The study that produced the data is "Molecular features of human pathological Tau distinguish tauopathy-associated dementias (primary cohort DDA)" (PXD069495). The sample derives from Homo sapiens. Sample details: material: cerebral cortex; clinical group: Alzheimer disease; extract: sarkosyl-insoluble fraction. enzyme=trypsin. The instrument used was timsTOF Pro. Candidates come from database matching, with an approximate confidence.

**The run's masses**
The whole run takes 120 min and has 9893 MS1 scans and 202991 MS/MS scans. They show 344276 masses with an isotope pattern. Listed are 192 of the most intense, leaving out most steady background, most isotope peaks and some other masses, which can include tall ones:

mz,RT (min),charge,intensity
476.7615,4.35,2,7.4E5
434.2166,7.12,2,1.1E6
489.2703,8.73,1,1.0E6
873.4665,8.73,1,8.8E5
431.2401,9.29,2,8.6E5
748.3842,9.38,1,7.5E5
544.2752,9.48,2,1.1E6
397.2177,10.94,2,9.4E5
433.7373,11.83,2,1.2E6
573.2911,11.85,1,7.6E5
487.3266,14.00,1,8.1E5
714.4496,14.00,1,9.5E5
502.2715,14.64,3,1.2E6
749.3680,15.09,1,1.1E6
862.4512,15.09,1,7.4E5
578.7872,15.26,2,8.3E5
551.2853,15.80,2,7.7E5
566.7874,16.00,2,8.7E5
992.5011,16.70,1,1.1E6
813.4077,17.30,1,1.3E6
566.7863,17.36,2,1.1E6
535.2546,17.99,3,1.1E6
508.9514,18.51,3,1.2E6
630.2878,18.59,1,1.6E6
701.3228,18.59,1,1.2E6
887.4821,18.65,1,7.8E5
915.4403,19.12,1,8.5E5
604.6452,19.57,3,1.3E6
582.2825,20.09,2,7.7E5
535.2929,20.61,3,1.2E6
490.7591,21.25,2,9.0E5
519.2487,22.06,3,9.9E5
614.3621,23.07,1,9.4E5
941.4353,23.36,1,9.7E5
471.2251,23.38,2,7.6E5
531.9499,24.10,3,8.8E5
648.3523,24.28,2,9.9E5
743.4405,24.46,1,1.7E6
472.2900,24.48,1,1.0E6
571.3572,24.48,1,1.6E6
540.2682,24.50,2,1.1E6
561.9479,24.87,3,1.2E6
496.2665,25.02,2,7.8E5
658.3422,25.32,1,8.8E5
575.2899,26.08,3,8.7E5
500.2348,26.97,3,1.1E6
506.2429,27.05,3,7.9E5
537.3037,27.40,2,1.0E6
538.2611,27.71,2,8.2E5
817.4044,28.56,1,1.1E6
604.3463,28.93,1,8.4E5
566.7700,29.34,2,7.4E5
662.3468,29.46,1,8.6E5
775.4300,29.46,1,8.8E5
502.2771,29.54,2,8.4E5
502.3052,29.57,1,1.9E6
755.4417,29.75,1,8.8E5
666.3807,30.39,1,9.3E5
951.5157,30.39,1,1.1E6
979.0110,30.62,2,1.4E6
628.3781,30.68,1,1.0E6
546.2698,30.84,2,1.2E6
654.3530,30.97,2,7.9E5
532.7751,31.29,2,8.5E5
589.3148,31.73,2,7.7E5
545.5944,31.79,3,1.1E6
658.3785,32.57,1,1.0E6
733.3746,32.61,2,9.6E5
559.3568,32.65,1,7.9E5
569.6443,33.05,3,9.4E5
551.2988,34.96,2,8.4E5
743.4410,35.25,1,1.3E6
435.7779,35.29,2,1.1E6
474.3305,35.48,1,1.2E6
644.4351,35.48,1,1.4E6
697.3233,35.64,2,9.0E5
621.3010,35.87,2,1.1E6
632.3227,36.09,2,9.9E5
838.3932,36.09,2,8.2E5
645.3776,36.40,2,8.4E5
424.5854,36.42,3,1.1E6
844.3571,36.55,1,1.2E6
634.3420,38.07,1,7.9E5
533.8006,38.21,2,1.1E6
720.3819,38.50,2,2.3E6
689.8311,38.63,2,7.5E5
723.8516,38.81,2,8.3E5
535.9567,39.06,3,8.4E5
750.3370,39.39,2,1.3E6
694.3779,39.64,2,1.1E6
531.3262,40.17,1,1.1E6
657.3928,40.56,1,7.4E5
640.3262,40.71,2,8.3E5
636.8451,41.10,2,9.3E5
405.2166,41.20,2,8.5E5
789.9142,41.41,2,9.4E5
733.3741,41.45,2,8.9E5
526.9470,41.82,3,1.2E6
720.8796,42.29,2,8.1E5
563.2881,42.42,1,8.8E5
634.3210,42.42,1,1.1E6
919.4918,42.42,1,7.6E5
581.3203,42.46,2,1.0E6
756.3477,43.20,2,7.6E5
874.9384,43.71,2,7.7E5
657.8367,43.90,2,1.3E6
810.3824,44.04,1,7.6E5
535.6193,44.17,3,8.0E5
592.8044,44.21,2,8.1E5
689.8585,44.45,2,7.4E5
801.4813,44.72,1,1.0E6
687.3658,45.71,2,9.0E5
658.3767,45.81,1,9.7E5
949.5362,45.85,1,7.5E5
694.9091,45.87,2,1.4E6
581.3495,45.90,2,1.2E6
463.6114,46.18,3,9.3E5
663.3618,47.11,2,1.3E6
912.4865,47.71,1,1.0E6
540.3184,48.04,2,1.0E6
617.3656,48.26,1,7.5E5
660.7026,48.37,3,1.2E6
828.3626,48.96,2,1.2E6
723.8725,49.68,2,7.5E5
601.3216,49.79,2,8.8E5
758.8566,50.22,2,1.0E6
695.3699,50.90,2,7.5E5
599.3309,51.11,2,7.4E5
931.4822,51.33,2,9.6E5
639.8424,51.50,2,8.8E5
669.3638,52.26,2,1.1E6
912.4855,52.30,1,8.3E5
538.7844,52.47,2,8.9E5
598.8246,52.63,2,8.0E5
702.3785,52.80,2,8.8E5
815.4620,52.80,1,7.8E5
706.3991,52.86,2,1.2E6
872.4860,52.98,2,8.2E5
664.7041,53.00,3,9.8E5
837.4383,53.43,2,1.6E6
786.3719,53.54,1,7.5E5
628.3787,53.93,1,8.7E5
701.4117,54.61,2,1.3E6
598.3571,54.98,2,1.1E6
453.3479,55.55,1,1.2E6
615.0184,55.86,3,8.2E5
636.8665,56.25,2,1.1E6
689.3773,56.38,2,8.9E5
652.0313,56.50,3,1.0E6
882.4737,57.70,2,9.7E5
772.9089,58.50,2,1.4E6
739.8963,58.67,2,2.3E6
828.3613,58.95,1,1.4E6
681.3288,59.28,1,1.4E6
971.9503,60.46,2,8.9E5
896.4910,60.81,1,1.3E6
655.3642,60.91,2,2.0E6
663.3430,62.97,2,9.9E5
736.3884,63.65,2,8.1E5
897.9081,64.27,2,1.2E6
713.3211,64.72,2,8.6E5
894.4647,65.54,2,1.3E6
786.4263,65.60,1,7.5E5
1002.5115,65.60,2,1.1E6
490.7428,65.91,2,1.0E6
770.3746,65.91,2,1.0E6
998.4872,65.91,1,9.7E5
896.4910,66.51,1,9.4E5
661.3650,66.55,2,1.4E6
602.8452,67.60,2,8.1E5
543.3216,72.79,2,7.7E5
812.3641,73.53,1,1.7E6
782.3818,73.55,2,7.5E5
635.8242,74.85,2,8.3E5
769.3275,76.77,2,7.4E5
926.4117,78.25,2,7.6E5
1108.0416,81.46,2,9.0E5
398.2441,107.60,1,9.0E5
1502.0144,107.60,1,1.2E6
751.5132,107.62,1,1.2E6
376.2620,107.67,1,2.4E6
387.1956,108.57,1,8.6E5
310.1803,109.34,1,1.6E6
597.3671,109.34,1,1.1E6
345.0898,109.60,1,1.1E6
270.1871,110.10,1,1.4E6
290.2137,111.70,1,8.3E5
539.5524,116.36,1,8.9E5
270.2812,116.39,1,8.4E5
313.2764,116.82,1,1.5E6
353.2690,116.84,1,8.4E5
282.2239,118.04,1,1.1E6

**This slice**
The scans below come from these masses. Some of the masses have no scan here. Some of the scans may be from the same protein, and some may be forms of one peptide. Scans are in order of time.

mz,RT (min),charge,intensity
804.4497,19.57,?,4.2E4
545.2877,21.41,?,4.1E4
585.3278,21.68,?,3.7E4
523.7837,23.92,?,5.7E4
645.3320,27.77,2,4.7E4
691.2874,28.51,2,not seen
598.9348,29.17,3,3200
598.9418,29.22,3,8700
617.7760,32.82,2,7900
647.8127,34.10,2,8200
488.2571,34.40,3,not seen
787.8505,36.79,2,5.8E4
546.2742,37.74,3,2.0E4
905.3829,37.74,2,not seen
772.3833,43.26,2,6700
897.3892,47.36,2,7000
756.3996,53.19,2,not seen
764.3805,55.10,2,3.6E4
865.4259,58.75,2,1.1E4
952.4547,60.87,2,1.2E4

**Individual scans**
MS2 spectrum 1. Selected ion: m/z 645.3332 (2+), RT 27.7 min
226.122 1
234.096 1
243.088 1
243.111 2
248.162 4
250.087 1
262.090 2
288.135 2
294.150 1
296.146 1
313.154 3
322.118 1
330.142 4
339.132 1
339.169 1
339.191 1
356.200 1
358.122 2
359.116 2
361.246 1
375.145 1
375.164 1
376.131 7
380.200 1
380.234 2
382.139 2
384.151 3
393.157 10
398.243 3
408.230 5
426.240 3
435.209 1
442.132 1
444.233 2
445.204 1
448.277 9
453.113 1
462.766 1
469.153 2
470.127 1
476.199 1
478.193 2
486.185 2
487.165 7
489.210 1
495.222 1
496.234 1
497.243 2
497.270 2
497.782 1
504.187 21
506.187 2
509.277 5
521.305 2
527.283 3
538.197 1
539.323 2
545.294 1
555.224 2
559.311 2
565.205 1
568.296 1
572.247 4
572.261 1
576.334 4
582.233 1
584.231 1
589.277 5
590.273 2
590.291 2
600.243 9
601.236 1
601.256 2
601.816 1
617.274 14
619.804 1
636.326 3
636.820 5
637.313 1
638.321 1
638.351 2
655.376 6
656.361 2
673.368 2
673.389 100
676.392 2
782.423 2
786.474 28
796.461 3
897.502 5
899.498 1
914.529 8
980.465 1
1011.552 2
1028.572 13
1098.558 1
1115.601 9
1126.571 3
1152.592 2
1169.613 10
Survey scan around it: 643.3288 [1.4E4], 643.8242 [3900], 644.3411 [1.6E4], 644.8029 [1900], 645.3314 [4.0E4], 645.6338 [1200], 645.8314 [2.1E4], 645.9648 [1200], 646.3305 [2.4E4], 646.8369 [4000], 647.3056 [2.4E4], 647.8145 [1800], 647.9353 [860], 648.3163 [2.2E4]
Best match: C[Propionamide]SNQLPQSITK 99%
From: Fibrillin-1 (FBN1, P35555)
Fragment assignments: int(NQ) = 243.11 | y(2) = 248.16 | b(2) = 262.09 | int(PQS) = 313.15 | int(SNQ) = 330.14 | b(3)-H2O = 358.12 | y(3) = 361.25 | b(3) = 376.13 | y(4) = 448.28 | b(4)-H2O = 486.19 | b(4)-NH3 = 487.17 | b(4) = 504.19 | int(PQSIT) = 527.28 | y(5)-NH3 = 559.31 | y(5) = 576.33 | a(5) = 589.28 | b(5)-NH3 = 600.24 | b(5) = 617.27 | parent-H2O++ = 636.33 | parent-NH3++ = 636.82 | y(6)-H2O = 655.38 | y(6)-NH3 = 656.36 | y(6) = 673.39 | y(7) = 786.47 | y(8)-NH3 = 897.50 | y(8) = 914.53 | y(9)-NH3 = 1011.55 | y(9) = 1028.57 | y(10) = 1115.60

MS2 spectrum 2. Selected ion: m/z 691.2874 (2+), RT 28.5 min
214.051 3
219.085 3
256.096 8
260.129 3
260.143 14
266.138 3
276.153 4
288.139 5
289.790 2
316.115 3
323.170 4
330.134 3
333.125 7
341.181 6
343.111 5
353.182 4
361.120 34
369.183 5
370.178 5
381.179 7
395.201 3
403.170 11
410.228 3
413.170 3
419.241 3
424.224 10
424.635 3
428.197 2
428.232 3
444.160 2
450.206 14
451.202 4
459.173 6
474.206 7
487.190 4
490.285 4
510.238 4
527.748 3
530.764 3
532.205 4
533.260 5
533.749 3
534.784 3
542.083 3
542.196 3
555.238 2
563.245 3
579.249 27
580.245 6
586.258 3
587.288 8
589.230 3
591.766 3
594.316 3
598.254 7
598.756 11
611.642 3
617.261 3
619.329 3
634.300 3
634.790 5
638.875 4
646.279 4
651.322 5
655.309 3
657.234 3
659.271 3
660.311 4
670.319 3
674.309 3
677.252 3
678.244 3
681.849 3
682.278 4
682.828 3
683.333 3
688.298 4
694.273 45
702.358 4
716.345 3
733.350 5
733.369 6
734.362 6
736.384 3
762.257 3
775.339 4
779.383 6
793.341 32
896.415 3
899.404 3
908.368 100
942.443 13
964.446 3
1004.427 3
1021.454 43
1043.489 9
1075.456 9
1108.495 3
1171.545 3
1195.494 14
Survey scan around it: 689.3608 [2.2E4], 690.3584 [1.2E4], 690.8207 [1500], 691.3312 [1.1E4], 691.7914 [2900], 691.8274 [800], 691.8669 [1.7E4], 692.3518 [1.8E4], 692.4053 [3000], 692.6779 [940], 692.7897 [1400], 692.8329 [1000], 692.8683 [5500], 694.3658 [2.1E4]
Best match: GEC[Propionamide]IDVDEC[Propionamide]EK 99%
From: Fibrillin-1 (FBN1, P35555)
Fragment assignments: int(C[Propionamide]I-CO) = 260.14 | y(2) = 276.15 | int(C[Propionamide]I) = 288.14 | a(3) = 333.13 | b(3)-H2O = 343.11 | b(3) = 361.12 | y(3) = 450.21 | int(DVDE) = 459.17 | b(4) = 474.21 | int(EC[Propionamide]ID) = 532.21 | y(4) = 579.25 | b(5) = 589.23 | y(9)++ = 598.25 | y(5)-NH3 = 677.25 | parent-H2O++ = 682.28 | b(6) = 688.30 | y(5) = 694.27 | y(6)-H2O = 775.34 | y(6) = 793.34 | y(7) = 908.37 | y(8)-NH3 = 1004.43 | y(8) = 1021.45 | y(9) = 1195.49

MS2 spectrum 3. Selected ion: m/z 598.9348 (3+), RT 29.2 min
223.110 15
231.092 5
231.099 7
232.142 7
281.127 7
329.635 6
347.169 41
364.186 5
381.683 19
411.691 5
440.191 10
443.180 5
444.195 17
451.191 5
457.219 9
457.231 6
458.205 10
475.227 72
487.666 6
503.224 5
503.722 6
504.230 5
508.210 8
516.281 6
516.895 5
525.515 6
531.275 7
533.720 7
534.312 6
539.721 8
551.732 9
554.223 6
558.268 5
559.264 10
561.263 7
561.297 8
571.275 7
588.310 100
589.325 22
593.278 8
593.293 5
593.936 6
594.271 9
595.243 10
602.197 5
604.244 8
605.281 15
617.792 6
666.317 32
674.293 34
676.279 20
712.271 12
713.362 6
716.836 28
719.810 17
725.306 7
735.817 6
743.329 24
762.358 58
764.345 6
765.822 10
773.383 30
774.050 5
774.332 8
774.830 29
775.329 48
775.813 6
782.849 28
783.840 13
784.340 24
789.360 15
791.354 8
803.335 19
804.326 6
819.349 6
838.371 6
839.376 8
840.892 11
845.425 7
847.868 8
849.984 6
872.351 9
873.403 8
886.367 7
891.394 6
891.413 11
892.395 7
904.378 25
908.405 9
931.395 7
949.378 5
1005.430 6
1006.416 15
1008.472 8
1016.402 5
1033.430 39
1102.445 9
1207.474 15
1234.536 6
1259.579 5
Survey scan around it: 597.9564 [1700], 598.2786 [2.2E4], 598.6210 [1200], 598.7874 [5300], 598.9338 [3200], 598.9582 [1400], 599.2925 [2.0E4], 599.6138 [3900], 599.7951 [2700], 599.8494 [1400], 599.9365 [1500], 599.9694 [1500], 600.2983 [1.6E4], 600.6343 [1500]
Best match: TEC[Propionamide]RDIDEC[Propionamide]LQN[Deamidated]GR 98%
From: Fibrillin-1 (FBN1, P35555)
Fragment assignments: b(2) = 231.10 | y(2) = 232.14 | b(4)++ = 281.13 | b(5)-H2O++ = 329.64 | y(3) = 347.17 | y(6)++ = 381.68 | y(4)-H2O = 457.22 | y(4)-NH3 = 458.21 | y(4) = 475.23 | y(8)++ = 503.72 | b(8)-H2O++ = 508.21 | int(C[Propionamide]RDI) = 559.26 | y(5)-NH3 = 571.28 | y(5) = 588.31 | b(9)-H2O++ = 595.24 | b(9)++ = 604.24 | b(5) = 676.28 | y(6) = 762.36 | y(12)-NH3++ = 774.33 | y(12)++ = 782.85 | b(6) = 789.36 | y(13)-H2O++ = 838.37 | y(7)-H2O = 873.40 | b(7)-H2O = 886.37 | y(7) = 891.39 | y(7) iso1 = 892.40 | b(7) = 904.38 | a(8) = 1005.43 | y(8) = 1006.42 | b(8)-NH3 = 1016.40 | b(8) = 1033.43 | b(9) = 1207.47 | y(10) = 1234.54

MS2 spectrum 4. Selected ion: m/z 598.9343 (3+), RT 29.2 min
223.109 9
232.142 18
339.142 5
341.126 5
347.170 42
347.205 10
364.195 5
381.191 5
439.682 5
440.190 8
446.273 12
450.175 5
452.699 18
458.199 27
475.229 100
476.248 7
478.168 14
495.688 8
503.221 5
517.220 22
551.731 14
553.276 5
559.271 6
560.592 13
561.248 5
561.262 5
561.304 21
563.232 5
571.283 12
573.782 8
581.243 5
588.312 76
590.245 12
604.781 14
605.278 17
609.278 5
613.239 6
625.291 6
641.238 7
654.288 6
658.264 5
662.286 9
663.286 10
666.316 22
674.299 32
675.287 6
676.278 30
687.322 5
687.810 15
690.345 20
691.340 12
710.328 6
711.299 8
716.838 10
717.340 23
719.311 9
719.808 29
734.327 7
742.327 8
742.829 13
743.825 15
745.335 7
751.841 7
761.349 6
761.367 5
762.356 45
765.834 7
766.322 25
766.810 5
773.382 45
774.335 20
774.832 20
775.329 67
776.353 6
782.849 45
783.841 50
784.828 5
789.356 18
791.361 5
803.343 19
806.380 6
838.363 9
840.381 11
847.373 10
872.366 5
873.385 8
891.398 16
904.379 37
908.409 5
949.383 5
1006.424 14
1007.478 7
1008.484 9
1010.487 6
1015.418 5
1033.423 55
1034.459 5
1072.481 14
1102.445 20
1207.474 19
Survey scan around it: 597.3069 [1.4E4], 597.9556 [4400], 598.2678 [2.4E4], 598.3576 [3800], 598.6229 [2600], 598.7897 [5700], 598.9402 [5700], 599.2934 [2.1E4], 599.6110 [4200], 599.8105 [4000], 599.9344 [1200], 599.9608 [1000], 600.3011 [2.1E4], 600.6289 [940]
The same precursor as scan 3 and at about the same time. The peaks in common include that scan's y(2), y(3), y(4), y(5), y(6), y(7), y(8) and y(12)++.
Best match: TEC[Propionamide]RDIDEC[Propionamide]LQN[Deamidated]GR 99%
From: Fibrillin-1 (FBN1, P35555)
Fragment assignments: y(2) = 232.14 | y(3) = 347.17 | b(7)++ = 452.70 | y(4)-NH3 = 458.20 | y(4) = 475.23 | b(8)++ = 517.22 | int(C[Propionamide]RDI) = 559.27 | b(4) = 561.25 | y(5)-NH3 = 571.28 | y(5) = 588.31 | b(5)-H2O = 658.26 | b(5) = 676.28 | y(11)-NH3++ = 687.32 | y(6)-NH3 = 745.34 | a(6) = 761.37 | y(6) = 762.36 | y(12)-NH3++ = 774.34 | y(12)-NH3++ iso1 = 774.83 | y(12)++ = 782.85 | b(6) = 789.36 | y(13)-H2O++ = 838.36 | y(13)++ = 847.37 | y(7)-H2O = 873.39 | y(7) = 891.40 | b(7) = 904.38 | y(8) = 1006.42 | b(8)-H2O = 1015.42 | b(8) = 1033.42 | b(9) = 1207.47

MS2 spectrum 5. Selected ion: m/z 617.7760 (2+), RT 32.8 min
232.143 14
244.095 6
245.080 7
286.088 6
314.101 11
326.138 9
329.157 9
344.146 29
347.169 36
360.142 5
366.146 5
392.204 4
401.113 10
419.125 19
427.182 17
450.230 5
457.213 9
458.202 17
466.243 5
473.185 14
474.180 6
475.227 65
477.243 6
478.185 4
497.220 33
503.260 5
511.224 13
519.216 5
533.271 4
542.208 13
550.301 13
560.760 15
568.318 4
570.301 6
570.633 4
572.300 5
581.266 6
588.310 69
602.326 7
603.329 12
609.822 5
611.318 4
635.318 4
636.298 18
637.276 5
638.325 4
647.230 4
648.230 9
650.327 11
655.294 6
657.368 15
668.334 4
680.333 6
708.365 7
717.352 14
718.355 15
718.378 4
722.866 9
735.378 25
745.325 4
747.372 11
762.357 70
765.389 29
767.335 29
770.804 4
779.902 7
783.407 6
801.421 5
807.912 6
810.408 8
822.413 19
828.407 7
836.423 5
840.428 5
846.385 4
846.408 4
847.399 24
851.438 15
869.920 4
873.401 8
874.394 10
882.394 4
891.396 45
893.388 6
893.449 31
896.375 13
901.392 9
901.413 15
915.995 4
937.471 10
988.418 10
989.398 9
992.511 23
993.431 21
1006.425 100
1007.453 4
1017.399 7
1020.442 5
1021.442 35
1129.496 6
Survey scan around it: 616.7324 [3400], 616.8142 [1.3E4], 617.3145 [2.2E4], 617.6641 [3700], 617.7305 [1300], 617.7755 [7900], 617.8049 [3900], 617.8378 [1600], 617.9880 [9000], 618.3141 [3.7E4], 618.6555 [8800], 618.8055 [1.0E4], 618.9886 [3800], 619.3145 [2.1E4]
Against scan 4, the neutral mass is about 560.24 Da lighter. Recurring here: that scan's y(2), y(3), y(4), y(5), y(6), y(7) and y(8). Moved by the same mass: that scan's b(8) to 473.19 (b(4) here), b(9) to 647.23 (b(5) here).
Best match: DIDEC[Propionamide]LQN[Deamidated]GR 98%
From: Fibrillin-1 (FBN1, P35555)
Fragment assignments: y(2) = 232.14 | b(3)-H2O = 326.14 | y(3)-H2O = 329.16 | b(3) = 344.15 | y(3) = 347.17 | int(DEC[Propionamide]-H2O) = 401.11 | int(DEC[Propionamide]) = 419.13 | y(4)-H2O = 457.21 | y(4)-NH3 = 458.20 | b(4) = 473.19 | y(4) = 475.23 | y(5) = 588.31 | b(5) = 647.23 | y(6)-NH3 = 745.33 | y(6) = 762.36 | y(7)-H2O = 873.40 | y(7) = 891.40 | y(8)-H2O = 988.42 | y(8)-NH3 = 989.40 | y(8) = 1006.43

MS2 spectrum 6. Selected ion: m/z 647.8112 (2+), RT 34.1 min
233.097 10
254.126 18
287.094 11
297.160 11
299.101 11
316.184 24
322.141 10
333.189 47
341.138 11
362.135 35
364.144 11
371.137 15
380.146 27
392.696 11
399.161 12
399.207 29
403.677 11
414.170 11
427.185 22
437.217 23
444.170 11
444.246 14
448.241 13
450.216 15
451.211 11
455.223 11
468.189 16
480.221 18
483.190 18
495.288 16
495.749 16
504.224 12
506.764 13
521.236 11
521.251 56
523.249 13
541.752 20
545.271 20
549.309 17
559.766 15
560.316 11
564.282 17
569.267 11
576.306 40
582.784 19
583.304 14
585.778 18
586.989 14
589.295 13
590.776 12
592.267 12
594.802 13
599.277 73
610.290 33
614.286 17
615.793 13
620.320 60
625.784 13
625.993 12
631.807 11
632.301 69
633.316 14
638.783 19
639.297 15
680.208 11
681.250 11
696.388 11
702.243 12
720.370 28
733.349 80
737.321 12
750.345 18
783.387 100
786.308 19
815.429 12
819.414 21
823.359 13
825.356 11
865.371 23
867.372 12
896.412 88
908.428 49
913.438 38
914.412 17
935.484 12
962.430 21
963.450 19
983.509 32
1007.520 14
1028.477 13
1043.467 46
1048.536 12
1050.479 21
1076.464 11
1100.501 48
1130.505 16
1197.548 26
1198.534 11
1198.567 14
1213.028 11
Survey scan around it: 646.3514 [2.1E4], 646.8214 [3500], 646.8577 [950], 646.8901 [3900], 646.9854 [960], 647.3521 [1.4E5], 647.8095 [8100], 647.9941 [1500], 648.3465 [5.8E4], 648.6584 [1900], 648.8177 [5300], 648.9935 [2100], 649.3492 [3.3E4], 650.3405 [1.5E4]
Best match: PPGFYTSPDGTR 99%
From: Fibrillin-1 (FBN1, P35555)
Fragment assignments: y(3) = 333.19 | b(4) = 399.21 | y(10)-H2O++ = 541.75 | y(5) = 545.27 | y(11)-NH3++ = 590.78 | y(11)++ = 599.28 | y(6)-H2O = 614.29 | y(6) = 632.30 | parent-NH3++ = 639.30 | y(7) = 733.35 | b(7) = 750.35 | y(8) = 896.41 | b(9) = 962.43 | y(9) = 1043.47 | y(10) = 1100.50 | y(11) = 1197.55

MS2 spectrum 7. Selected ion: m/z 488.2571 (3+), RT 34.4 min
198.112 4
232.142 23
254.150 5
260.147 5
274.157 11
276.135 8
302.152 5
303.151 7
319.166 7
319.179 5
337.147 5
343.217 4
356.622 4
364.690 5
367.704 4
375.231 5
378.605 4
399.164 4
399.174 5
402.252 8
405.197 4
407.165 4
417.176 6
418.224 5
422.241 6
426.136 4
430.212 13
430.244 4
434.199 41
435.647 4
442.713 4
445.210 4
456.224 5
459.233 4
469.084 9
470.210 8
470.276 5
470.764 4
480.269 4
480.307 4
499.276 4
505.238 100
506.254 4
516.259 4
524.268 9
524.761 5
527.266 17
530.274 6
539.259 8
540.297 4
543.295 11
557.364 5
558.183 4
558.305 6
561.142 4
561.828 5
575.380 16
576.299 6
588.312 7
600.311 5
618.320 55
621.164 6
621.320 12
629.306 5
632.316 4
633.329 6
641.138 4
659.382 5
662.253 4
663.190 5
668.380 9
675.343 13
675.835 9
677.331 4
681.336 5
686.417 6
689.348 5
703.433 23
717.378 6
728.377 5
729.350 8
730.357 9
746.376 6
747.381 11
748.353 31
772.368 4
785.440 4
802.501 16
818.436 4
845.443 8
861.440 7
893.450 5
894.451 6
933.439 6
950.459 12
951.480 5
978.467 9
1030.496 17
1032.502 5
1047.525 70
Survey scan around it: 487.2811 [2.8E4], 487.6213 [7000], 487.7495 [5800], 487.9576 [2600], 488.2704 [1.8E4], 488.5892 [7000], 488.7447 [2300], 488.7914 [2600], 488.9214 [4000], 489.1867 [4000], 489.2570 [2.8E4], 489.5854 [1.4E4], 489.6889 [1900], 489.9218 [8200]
Best match: IC[Propionamide]KPGFQLASDGR 99%
From: Fibrillin-1 (FBN1, P35555)
Fragment assignments: y(2) = 232.14 | a(2) = 260.15 | int(FQ) = 276.14 | int(PGF) = 302.15 | int(C[Propionamide]K) = 303.15 | y(7)-H2O++ = 364.69 | y(4)-NH3 = 417.18 | int(PGFQ) = 430.21 | int(KPGF) = 430.24 | y(4) = 434.20 | b(8)-H2O++ = 470.76 | y(5) = 505.24 | y(10)++ = 524.27 | int(PGFQL) = 543.30 | y(11)++ = 588.31 | y(6)-H2O = 600.31 | y(6) = 618.32 | y(12)++ = 675.34 | b(6) = 717.38 | y(7)-H2O = 728.38 | y(7)-NH3 = 729.35 | y(7) = 746.38 | b(7) = 845.44 | y(8) = 893.45 | y(9)-NH3 = 933.44 | y(9) = 950.46 | y(10)-NH3 = 1030.50 | y(10) = 1047.53

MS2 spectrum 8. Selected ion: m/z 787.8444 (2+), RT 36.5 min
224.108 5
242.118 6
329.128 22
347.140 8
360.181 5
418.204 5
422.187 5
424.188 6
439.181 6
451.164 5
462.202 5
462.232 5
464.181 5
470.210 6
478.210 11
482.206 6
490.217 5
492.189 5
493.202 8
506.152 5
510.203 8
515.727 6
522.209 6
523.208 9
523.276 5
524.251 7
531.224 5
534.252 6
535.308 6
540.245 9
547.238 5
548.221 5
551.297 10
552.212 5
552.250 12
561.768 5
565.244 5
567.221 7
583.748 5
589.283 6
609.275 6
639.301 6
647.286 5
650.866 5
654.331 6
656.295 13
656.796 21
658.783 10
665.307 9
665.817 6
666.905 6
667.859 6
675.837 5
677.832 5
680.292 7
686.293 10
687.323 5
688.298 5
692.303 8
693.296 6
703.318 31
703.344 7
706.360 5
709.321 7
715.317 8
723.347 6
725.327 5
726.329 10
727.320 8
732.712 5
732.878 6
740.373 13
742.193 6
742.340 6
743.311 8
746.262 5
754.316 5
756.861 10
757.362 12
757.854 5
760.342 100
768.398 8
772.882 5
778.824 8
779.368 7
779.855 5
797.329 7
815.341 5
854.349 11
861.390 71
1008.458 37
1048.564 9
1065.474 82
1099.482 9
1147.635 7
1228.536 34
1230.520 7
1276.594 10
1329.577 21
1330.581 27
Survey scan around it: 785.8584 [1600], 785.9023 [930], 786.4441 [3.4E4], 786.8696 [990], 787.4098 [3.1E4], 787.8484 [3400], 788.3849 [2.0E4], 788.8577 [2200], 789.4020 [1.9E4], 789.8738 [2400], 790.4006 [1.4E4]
Best match: AC[Propionamide]TYGFTGPQC[Propionamide]ER 99%
From: Fibrillin-1 (FBN1, P35555)
Fragment assignments: b(3)-H2O = 329.13 | b(3) = 347.14 | y(7)-H2O++ = 422.19 | y(3) = 478.21 | a(4) = 482.21 | b(4)-H2O = 492.19 | b(4) = 510.20 | b(5) = 567.22 | y(11)-H2O++ = 656.30 | y(11)-NH3++ = 656.80 | y(11)++ = 665.31 | y(5)-NH3 = 686.29 | y(5) = 703.32 | y(6)-H2O = 742.34 | y(6)-NH3 = 743.31 | y(6) = 760.34 | parent-H2O++ = 778.82 | b(7)-H2O = 797.33 | b(7) = 815.34 | b(8)-H2O = 854.35 | y(7) = 861.39 | y(8) = 1008.46 | y(9) = 1065.47 | y(10) = 1228.54 | y(11) = 1329.58 | y(11) iso1 = 1330.58

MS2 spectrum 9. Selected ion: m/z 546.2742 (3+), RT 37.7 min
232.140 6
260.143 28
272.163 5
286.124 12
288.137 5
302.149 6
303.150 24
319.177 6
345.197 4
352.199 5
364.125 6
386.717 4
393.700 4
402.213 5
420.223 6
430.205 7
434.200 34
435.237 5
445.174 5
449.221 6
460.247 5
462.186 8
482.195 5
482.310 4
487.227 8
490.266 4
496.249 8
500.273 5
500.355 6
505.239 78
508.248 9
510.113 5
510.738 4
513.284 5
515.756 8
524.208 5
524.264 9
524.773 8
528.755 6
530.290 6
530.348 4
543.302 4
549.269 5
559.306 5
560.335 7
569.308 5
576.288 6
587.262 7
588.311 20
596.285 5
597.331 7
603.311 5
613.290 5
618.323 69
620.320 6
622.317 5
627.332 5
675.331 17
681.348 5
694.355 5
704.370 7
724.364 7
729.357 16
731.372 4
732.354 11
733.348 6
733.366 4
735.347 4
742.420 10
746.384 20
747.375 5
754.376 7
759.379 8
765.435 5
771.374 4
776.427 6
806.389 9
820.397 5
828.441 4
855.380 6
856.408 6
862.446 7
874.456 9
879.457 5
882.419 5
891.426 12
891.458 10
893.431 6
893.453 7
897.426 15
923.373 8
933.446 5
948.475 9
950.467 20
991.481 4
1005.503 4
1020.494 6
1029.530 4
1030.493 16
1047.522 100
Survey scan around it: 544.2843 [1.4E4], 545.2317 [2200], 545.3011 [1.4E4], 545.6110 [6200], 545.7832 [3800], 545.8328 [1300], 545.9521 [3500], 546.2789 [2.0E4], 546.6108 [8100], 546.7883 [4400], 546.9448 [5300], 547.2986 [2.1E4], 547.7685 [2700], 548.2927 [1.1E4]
Relative to scan 7, this peptide measures about 174.05 Da heavier. Recurring here: that scan's y(6), y(7), y(8), y(9), y(10), y(10)++, y(11)++ and y(12)++. Shifted by that mass: scan 7's b(6) to 891.43 (b(7) here).
Best match: C[Propionamide]IC[Propionamide]KPGFQLASDGR 99%
From: Fibrillin-1 (FBN1, P35555)
Fragment assignments: y(2) = 232.14 | a(2) = 260.14 | int(LAS) = 272.16 | b(2) = 288.14 | int(PGF) = 302.15 | int(C[Propionamide]K) = 303.15 | y(4) = 434.20 | b(3) = 462.19 | y(5)-H2O = 487.23 | y(5) = 505.24 | int(IC[Propionamide]KP) = 513.28 | y(10)-NH3++ = 515.76 | y(10)++ = 524.26 | y(11)++ = 588.31 | y(6) = 618.32 | y(12)++ = 675.33 | y(7)-NH3 = 729.36 | y(7) = 746.38 | b(7) = 891.43 | y(8) = 893.45 | y(9)-NH3 = 933.45 | y(9) = 950.47 | y(10)-H2O = 1029.53 | y(10)-NH3 = 1030.49 | y(10) = 1047.52

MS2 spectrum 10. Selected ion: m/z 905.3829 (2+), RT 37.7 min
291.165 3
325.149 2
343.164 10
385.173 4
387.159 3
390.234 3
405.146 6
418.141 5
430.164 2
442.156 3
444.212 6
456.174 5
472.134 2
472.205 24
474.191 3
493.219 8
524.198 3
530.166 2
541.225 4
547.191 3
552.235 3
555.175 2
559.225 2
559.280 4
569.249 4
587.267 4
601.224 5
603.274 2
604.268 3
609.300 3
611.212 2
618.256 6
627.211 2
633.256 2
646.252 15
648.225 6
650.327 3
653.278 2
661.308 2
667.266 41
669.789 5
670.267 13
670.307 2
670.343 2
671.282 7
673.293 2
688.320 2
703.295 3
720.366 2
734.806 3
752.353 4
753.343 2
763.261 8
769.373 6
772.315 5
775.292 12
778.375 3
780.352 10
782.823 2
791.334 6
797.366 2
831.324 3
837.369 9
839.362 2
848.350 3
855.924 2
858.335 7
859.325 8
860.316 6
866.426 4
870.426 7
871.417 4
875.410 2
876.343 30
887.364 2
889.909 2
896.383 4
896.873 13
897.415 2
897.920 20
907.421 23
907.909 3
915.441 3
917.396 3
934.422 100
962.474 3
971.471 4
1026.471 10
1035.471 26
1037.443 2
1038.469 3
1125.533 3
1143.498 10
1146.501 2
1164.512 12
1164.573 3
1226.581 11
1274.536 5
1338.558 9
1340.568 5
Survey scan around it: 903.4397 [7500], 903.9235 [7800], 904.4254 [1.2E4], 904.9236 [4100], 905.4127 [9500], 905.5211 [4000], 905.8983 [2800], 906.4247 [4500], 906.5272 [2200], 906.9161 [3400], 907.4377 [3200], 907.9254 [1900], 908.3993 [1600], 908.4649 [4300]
Best match: DINEC[Propionamide]ETPGIC[Propionamide]M[Oxidation]NGR 99%
From: Fibrillin-1 (FBN1, P35555)
Fragment assignments: b(3)-H2O = 325.15 | b(3) = 343.16 | int(ETPG) = 385.17 | int(C[Propionamide]ET) = 405.15 | int(NEC[Propionamide]) = 418.14 | a(4) = 444.21 | b(4) = 472.21 | y(4) = 493.22 | a(5) = 618.26 | b(5) = 646.25 | y(5) = 667.27 | y(11)++ = 669.79 | int(PGIC[Propionamide]M[Oxidation]N) = 703.30 | b(6) = 775.29 | y(6) = 780.35 | y(13)-NH3++ = 782.82 | y(13)++ = 791.33 | y(7) = 837.37 | y(14)-NH3++ = 839.36 | a(7) = 848.35 | b(7)-H2O = 858.34 | b(7)-NH3 = 859.33 | y(8)-CH4SO = 870.43 | b(7) = 876.34 | parent-H2O++ = 896.38 | parent-NH3++ = 896.87 | y(8)-NH3 = 917.40 | y(8) = 934.42 | y(9)-CH4SO = 971.47 | y(9) = 1035.47 | b(10) = 1143.50 | y(10)-H2O = 1146.50 | y(10) = 1164.51 | y(11) = 1338.56

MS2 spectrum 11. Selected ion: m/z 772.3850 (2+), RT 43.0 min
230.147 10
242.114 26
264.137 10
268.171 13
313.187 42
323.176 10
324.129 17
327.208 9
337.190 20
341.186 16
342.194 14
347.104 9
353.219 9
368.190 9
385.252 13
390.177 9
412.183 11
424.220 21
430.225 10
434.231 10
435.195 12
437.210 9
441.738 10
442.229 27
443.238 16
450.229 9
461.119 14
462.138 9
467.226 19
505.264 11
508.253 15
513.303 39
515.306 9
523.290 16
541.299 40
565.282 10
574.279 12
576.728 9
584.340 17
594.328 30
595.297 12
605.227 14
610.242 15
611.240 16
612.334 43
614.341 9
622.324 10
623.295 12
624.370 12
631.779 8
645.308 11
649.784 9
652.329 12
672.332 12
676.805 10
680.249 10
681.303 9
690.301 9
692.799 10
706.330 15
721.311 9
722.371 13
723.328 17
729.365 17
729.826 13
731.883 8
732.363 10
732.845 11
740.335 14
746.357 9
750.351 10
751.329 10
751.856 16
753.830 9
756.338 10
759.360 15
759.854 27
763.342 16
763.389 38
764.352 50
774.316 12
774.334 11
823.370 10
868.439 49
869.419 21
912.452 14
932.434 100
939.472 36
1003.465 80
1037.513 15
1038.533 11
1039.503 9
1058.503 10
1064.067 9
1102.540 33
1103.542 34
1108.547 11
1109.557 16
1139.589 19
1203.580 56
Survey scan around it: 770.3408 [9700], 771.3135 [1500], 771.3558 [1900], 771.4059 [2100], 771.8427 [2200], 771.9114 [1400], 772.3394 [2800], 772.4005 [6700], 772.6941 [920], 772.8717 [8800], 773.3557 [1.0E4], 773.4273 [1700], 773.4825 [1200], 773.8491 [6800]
Best match: SPGVTVAPEM[Oxidation]C[Propionamide]PIR 98%
From: Fibrillin-1 (FBN1, P35555)
Fragment assignments: b(3) = 242.11 | a(4) = 313.19 | b(4)-H2O = 323.18 | b(4) = 341.19 | y(3) = 385.25 | b(5)-H2O = 424.22 | b(5) = 442.23 | a(6) = 513.30 | b(6)-H2O = 523.29 | b(6) = 541.30 | a(7) = 584.34 | b(7)-H2O = 594.33 | b(7) = 612.33 | y(5) = 706.33 | parent-H2O++ = 763.39 | y(7)-CH4SO = 868.44 | y(7) = 932.43 | y(8)-CH4SO = 939.47 | y(8) = 1003.47 | y(9)-CH4SO = 1038.53 | y(9) = 1102.54 | y(9) iso1 = 1103.54 | y(10)-CH4SO = 1139.59 | y(10) = 1203.58

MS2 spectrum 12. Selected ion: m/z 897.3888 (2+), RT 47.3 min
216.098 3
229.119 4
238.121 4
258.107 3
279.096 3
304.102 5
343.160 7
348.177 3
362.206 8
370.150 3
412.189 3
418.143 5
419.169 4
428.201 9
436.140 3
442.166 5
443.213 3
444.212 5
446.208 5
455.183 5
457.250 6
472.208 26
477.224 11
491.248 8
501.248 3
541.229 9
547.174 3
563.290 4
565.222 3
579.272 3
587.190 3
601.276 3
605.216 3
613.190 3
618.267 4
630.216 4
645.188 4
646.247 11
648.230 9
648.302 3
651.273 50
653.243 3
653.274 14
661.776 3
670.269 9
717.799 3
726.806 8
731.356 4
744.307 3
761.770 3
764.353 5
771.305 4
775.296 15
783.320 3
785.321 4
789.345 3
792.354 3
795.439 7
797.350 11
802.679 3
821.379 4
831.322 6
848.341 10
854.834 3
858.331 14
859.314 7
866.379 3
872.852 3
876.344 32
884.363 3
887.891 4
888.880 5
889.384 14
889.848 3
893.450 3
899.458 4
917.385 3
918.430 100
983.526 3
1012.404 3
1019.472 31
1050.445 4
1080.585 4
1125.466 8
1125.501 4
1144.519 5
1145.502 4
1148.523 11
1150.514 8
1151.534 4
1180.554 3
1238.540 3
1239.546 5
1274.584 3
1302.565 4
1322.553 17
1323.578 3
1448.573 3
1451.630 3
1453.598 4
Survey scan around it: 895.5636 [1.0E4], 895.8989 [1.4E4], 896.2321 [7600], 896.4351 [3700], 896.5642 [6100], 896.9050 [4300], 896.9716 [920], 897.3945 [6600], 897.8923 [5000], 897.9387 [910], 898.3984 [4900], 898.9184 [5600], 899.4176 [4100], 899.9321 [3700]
Relative to scan 10, this peptide measures about 15.99 Da lighter. Shared peaks include scan 10's b(3), b(4), b(5), b(6) and b(7). Moved by the same mass: that scan's y(4) to 477.22, y(5) to 651.27, y(6) to 764.35, y(7) to 821.38, y(8) to 918.43.
Best match: DINEC[Propionamide]ETPGIC[Propionamide]MNGR 99%
From: Fibrillin-1 (FBN1, P35555)
Fragment assignments: b(2) = 229.12 | b(3) = 343.16 | a(4) = 444.21 | b(4)-NH3 = 455.18 | b(4) = 472.21 | y(4) = 477.22 | b(5) = 646.25 | y(5) = 651.27 | y(11)-NH3++ = 653.27 | y(11)++ = 661.78 | y(12)-NH3++ = 717.80 | y(6) = 764.35 | b(6) = 775.30 | y(13)++ = 783.32 | y(7) = 821.38 | a(7) = 848.34 | b(7)-H2O = 858.33 | b(7)-NH3 = 859.31 | b(7) = 876.34 | parent-NH3++ = 888.88 | y(8) = 918.43 | b(9)-H2O = 1012.40 | y(9) = 1019.47 | b(10)-H2O = 1125.50 | y(10) = 1148.52 | y(11) = 1322.55 | b(12) = 1448.57 | y(12) = 1451.63

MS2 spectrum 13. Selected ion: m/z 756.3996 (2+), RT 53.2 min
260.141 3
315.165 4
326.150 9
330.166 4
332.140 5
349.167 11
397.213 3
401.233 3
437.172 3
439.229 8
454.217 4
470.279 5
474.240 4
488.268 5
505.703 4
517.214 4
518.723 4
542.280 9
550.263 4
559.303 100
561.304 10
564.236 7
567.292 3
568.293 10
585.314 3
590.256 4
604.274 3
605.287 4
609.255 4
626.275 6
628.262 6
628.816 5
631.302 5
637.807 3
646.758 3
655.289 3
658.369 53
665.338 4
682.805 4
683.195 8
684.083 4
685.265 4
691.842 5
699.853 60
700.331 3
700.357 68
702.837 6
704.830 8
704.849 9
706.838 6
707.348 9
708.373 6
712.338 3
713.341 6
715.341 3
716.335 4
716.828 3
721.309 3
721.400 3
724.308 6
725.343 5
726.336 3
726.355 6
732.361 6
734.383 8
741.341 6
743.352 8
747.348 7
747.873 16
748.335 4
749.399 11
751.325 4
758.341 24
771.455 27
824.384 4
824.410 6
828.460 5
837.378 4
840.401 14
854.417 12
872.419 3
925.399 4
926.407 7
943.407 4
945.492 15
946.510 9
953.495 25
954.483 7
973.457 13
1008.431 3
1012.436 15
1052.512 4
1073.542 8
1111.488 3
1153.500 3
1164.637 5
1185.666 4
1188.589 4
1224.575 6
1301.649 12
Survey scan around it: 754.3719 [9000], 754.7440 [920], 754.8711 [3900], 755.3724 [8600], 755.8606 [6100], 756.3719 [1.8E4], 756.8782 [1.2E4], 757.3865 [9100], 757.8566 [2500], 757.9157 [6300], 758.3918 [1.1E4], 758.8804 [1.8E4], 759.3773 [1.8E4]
Best match: LPGGNQC[Propionamide]IVPIC[Propionamide]R 99%
From: Fibrillin-1 (FBN1, P35555) (or a close relative)
Fragment assignments: y(2)-NH3 = 332.14 | y(2) = 349.17 | b(5) = 439.23 | y(4)-NH3 = 542.28 | b(6)-NH3 = 550.26 | y(4) = 559.30 | b(6) = 567.29 | y(5) = 658.37 | y(12)++ = 699.85 | y(12)++ iso1 = 700.36 | a(7) = 713.34 | b(7)-NH3 = 724.31 | b(7) = 741.34 | parent-NH3++ = 747.87 | y(6) = 771.46 | b(8)-NH3 = 837.38 | b(8) = 854.42 | y(7) = 945.49 | b(9) = 953.50 | y(8) = 1073.54 | y(11) = 1301.65

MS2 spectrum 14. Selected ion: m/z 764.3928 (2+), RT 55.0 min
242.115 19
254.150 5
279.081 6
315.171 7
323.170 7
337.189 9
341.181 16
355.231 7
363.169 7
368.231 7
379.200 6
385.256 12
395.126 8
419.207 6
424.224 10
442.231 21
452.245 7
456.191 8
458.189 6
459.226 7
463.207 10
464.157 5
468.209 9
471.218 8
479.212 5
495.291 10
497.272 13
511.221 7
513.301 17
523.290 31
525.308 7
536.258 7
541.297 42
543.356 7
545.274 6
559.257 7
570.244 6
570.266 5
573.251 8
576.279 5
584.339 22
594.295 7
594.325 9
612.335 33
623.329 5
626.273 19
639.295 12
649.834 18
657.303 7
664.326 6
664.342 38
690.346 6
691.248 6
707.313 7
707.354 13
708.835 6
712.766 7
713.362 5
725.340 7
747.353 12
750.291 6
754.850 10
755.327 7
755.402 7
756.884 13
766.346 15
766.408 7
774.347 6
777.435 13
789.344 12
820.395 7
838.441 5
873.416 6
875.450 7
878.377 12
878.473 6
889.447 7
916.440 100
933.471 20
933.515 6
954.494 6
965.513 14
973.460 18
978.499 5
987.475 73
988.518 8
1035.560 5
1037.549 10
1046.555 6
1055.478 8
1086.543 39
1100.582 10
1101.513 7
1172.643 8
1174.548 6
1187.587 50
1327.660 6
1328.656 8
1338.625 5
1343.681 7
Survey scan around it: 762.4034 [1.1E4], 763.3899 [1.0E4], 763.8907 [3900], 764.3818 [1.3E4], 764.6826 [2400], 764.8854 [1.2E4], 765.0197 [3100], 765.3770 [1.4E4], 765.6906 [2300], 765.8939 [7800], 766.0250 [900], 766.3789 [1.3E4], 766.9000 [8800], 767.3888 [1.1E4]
Relative to scan 11, this peptide measures about 15.98 Da lighter. Recurring here: scan 11's b(3), b(4), b(5), b(6), b(7) and y(3). Shifted by that mass: scan 11's y(5) to 690.35, y(7) to 916.44, y(8) to 987.48, y(9) to 1086.54, y(10) to 1187.59.
Best match: SPGVTVAPEMC[Propionamide]PIR 99%
From: Fibrillin-1 (FBN1, P35555)
Fragment assignments: b(3) = 242.12 | int(PGV) = 254.15 | b(4)-H2O = 323.17 | b(4) = 341.18 | y(3)-NH3 = 368.23 | y(3) = 385.26 | b(5)-H2O = 424.22 | b(5) = 442.23 | a(6) = 513.30 | b(6)-H2O = 523.29 | b(6) = 541.30 | a(7) = 584.34 | y(10)++ = 594.30 | b(7)-H2O = 594.33 | b(7) = 612.34 | y(5) = 690.35 | b(9) = 838.44 | y(7) = 916.44 | y(8) = 987.48 | y(9) = 1086.54 | y(10) = 1187.59 | y(12) = 1343.68

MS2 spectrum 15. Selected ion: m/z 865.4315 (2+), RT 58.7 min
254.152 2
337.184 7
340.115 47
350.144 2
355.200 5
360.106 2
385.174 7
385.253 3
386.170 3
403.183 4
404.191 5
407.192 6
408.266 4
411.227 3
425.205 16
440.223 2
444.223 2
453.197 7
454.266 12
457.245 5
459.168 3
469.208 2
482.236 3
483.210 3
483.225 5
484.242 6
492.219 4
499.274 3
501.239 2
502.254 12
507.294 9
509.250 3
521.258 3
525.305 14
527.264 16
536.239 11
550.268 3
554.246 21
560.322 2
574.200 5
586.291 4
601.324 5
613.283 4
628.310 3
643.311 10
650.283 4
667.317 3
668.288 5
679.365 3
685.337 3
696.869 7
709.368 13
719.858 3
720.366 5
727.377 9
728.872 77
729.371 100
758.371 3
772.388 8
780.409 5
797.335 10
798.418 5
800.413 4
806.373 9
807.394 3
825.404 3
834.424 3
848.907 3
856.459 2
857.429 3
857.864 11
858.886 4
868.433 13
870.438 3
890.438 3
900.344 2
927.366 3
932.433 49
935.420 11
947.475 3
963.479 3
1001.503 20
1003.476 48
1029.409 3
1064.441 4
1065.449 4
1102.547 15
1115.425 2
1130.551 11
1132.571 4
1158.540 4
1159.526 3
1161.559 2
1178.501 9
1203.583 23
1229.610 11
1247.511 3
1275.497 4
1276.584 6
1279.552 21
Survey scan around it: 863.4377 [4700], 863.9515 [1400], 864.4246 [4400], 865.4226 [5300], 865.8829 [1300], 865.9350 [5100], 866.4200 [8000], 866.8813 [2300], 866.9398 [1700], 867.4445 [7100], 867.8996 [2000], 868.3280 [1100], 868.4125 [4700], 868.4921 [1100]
Compared with scan 11, the neutral mass is about 186.09 Da heavier. Recurring here: that scan's y(3), y(7), y(8), y(9) and y(10). Moved by the same mass: scan 11's b(5) to 628.31 (b(6) here), b(6) to 727.38 (b(7) here), b(7) to 798.42 (b(8) here).
Best match: WSPGVTVAPEM[Oxidation]C[Propionamide]PIR 90%; alternatively WSPGVTVAP[Oxidation]EMC[Propionamide]PIR 5%
From: Fibrillin-1 (FBN1, P35555)
Fragment assignments, taking the likeliest candidate: int(PGV) = 254.15 | int(PGVT) = 355.20 | y(3) = 385.25 | int(PGVTV) = 454.27 | b(5)-H2O = 509.25 | int(PGVTVA) = 525.31 | b(5) = 527.26 | b(6) = 628.31 | y(11)-NH3++ = 643.31 | y(13)-CH4SO++ = 696.87 | b(7)-H2O = 709.37 | y(13)-H2O++ = 719.86 | y(13)-NH3++ = 720.37 | b(7) = 727.38 | y(13)++ = 728.87 | y(13)++ iso1 = 729.37 | y(14)++ = 772.39 | b(8)-H2O = 780.41 | b(8) = 798.42 | y(7)-CH4SO = 868.43 | y(7) = 932.43 | y(8) = 1003.48 | y(9) = 1102.55 | y(10) = 1203.58

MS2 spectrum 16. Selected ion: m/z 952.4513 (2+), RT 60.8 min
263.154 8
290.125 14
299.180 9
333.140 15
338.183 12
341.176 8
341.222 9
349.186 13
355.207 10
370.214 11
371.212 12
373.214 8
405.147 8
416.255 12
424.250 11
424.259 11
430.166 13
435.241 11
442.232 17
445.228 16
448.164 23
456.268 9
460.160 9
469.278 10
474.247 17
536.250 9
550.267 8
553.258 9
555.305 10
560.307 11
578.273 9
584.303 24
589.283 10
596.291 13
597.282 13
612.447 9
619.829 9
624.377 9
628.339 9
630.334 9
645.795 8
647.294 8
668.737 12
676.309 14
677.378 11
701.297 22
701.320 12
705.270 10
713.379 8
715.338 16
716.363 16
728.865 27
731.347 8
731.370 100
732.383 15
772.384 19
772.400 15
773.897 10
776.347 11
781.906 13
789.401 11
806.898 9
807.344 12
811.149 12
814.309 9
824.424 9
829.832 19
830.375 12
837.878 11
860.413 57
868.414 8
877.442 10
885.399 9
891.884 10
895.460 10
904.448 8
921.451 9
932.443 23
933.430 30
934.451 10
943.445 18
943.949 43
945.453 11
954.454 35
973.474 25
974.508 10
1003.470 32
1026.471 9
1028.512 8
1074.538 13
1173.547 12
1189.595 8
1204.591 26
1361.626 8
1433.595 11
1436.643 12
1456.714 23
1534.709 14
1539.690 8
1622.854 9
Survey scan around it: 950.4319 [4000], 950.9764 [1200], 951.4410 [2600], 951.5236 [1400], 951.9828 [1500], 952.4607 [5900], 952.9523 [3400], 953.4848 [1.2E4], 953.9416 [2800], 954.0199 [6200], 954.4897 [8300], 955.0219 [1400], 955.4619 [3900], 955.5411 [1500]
Best match: C[Propionamide]WSPGVTVAPEM[Oxidation]C[Propionamide]PIR 30%; alternatively other 70%
From: Fibrillin-1 (FBN1, P35555), if the peptide is right
Fragment assignments: a(2) = 333.14 | b(3) = 448.16 | b(6) = 701.30 | y(13)++ = 728.87 | y(14)++ = 772.38 | y(7) = 932.44 | parent-H2O++ = 943.45 | parent-NH3++ = 943.95 | b(9)-H2O = 954.45 | y(8) = 1003.47 | y(13) = 1456.71

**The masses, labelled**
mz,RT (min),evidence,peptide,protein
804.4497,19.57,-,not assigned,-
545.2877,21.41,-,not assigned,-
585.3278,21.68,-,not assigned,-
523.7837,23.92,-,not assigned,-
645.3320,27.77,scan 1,C[Propionamide]SNQLPQSITK,FBN1
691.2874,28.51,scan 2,GEC[Propionamide]IDVDEC[Propionamide]EK,FBN1
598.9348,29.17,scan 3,TEC[Propionamide]RDIDEC[Propionamide]LQN[Deamidated]GR,FBN1
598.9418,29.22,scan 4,TEC[Propionamide]RDIDEC[Propionamide]LQN[Deamidated]GR,FBN1
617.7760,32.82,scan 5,DIDEC[Propionamide]LQN[Deamidated]GR,FBN1
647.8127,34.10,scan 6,PPGFYTSPDGTR,FBN1
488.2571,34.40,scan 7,IC[Propionamide]KPGFQLASDGR,FBN1
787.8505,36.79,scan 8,AC[Propionamide]TYGFTGPQC[Propionamide]ER,FBN1
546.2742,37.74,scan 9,C[Propionamide]IC[Propionamide]KPGFQLASDGR,FBN1
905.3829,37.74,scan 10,DINEC[Propionamide]ETPGIC[Propionamide]M[Oxidation]NGR,FBN1
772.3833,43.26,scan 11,SPGVTVAPEM[Oxidation]C[Propionamide]PIR,FBN1
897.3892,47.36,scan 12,DINEC[Propionamide]ETPGIC[Propionamide]MNGR,FBN1
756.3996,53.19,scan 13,LPGGNQC[Propionamide]IVPIC[Propionamide]R,FBN1 (or a close relative)
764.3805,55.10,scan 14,SPGVTVAPEMC[Propionamide]PIR,FBN1
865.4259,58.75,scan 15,WSPGVTVAPEM[Oxidation]C[Propionamide]PIR (site uncertain),FBN1
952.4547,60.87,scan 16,C[Propionamide]WSPGVTVAPEM[Oxidation]C[Propionamide]PIR (only a guess),"FBN1, if the peptide is right"

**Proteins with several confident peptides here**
- Scans 1, 2, 3, 4, 5, 6, 7, 8, 9, 10, 11, 12, 13, 14 and 15: 12 peptides of Fibrillin-1 (FBN1, P35555). These scans cover residues 74-86, 167-179, 316-327, 345-355, 366-380, 486-496, 526-539, 596-609 and 613-627 of its 2871 residues. 1 of the peptides could also come from a close relative. Scan 16 may belong here too.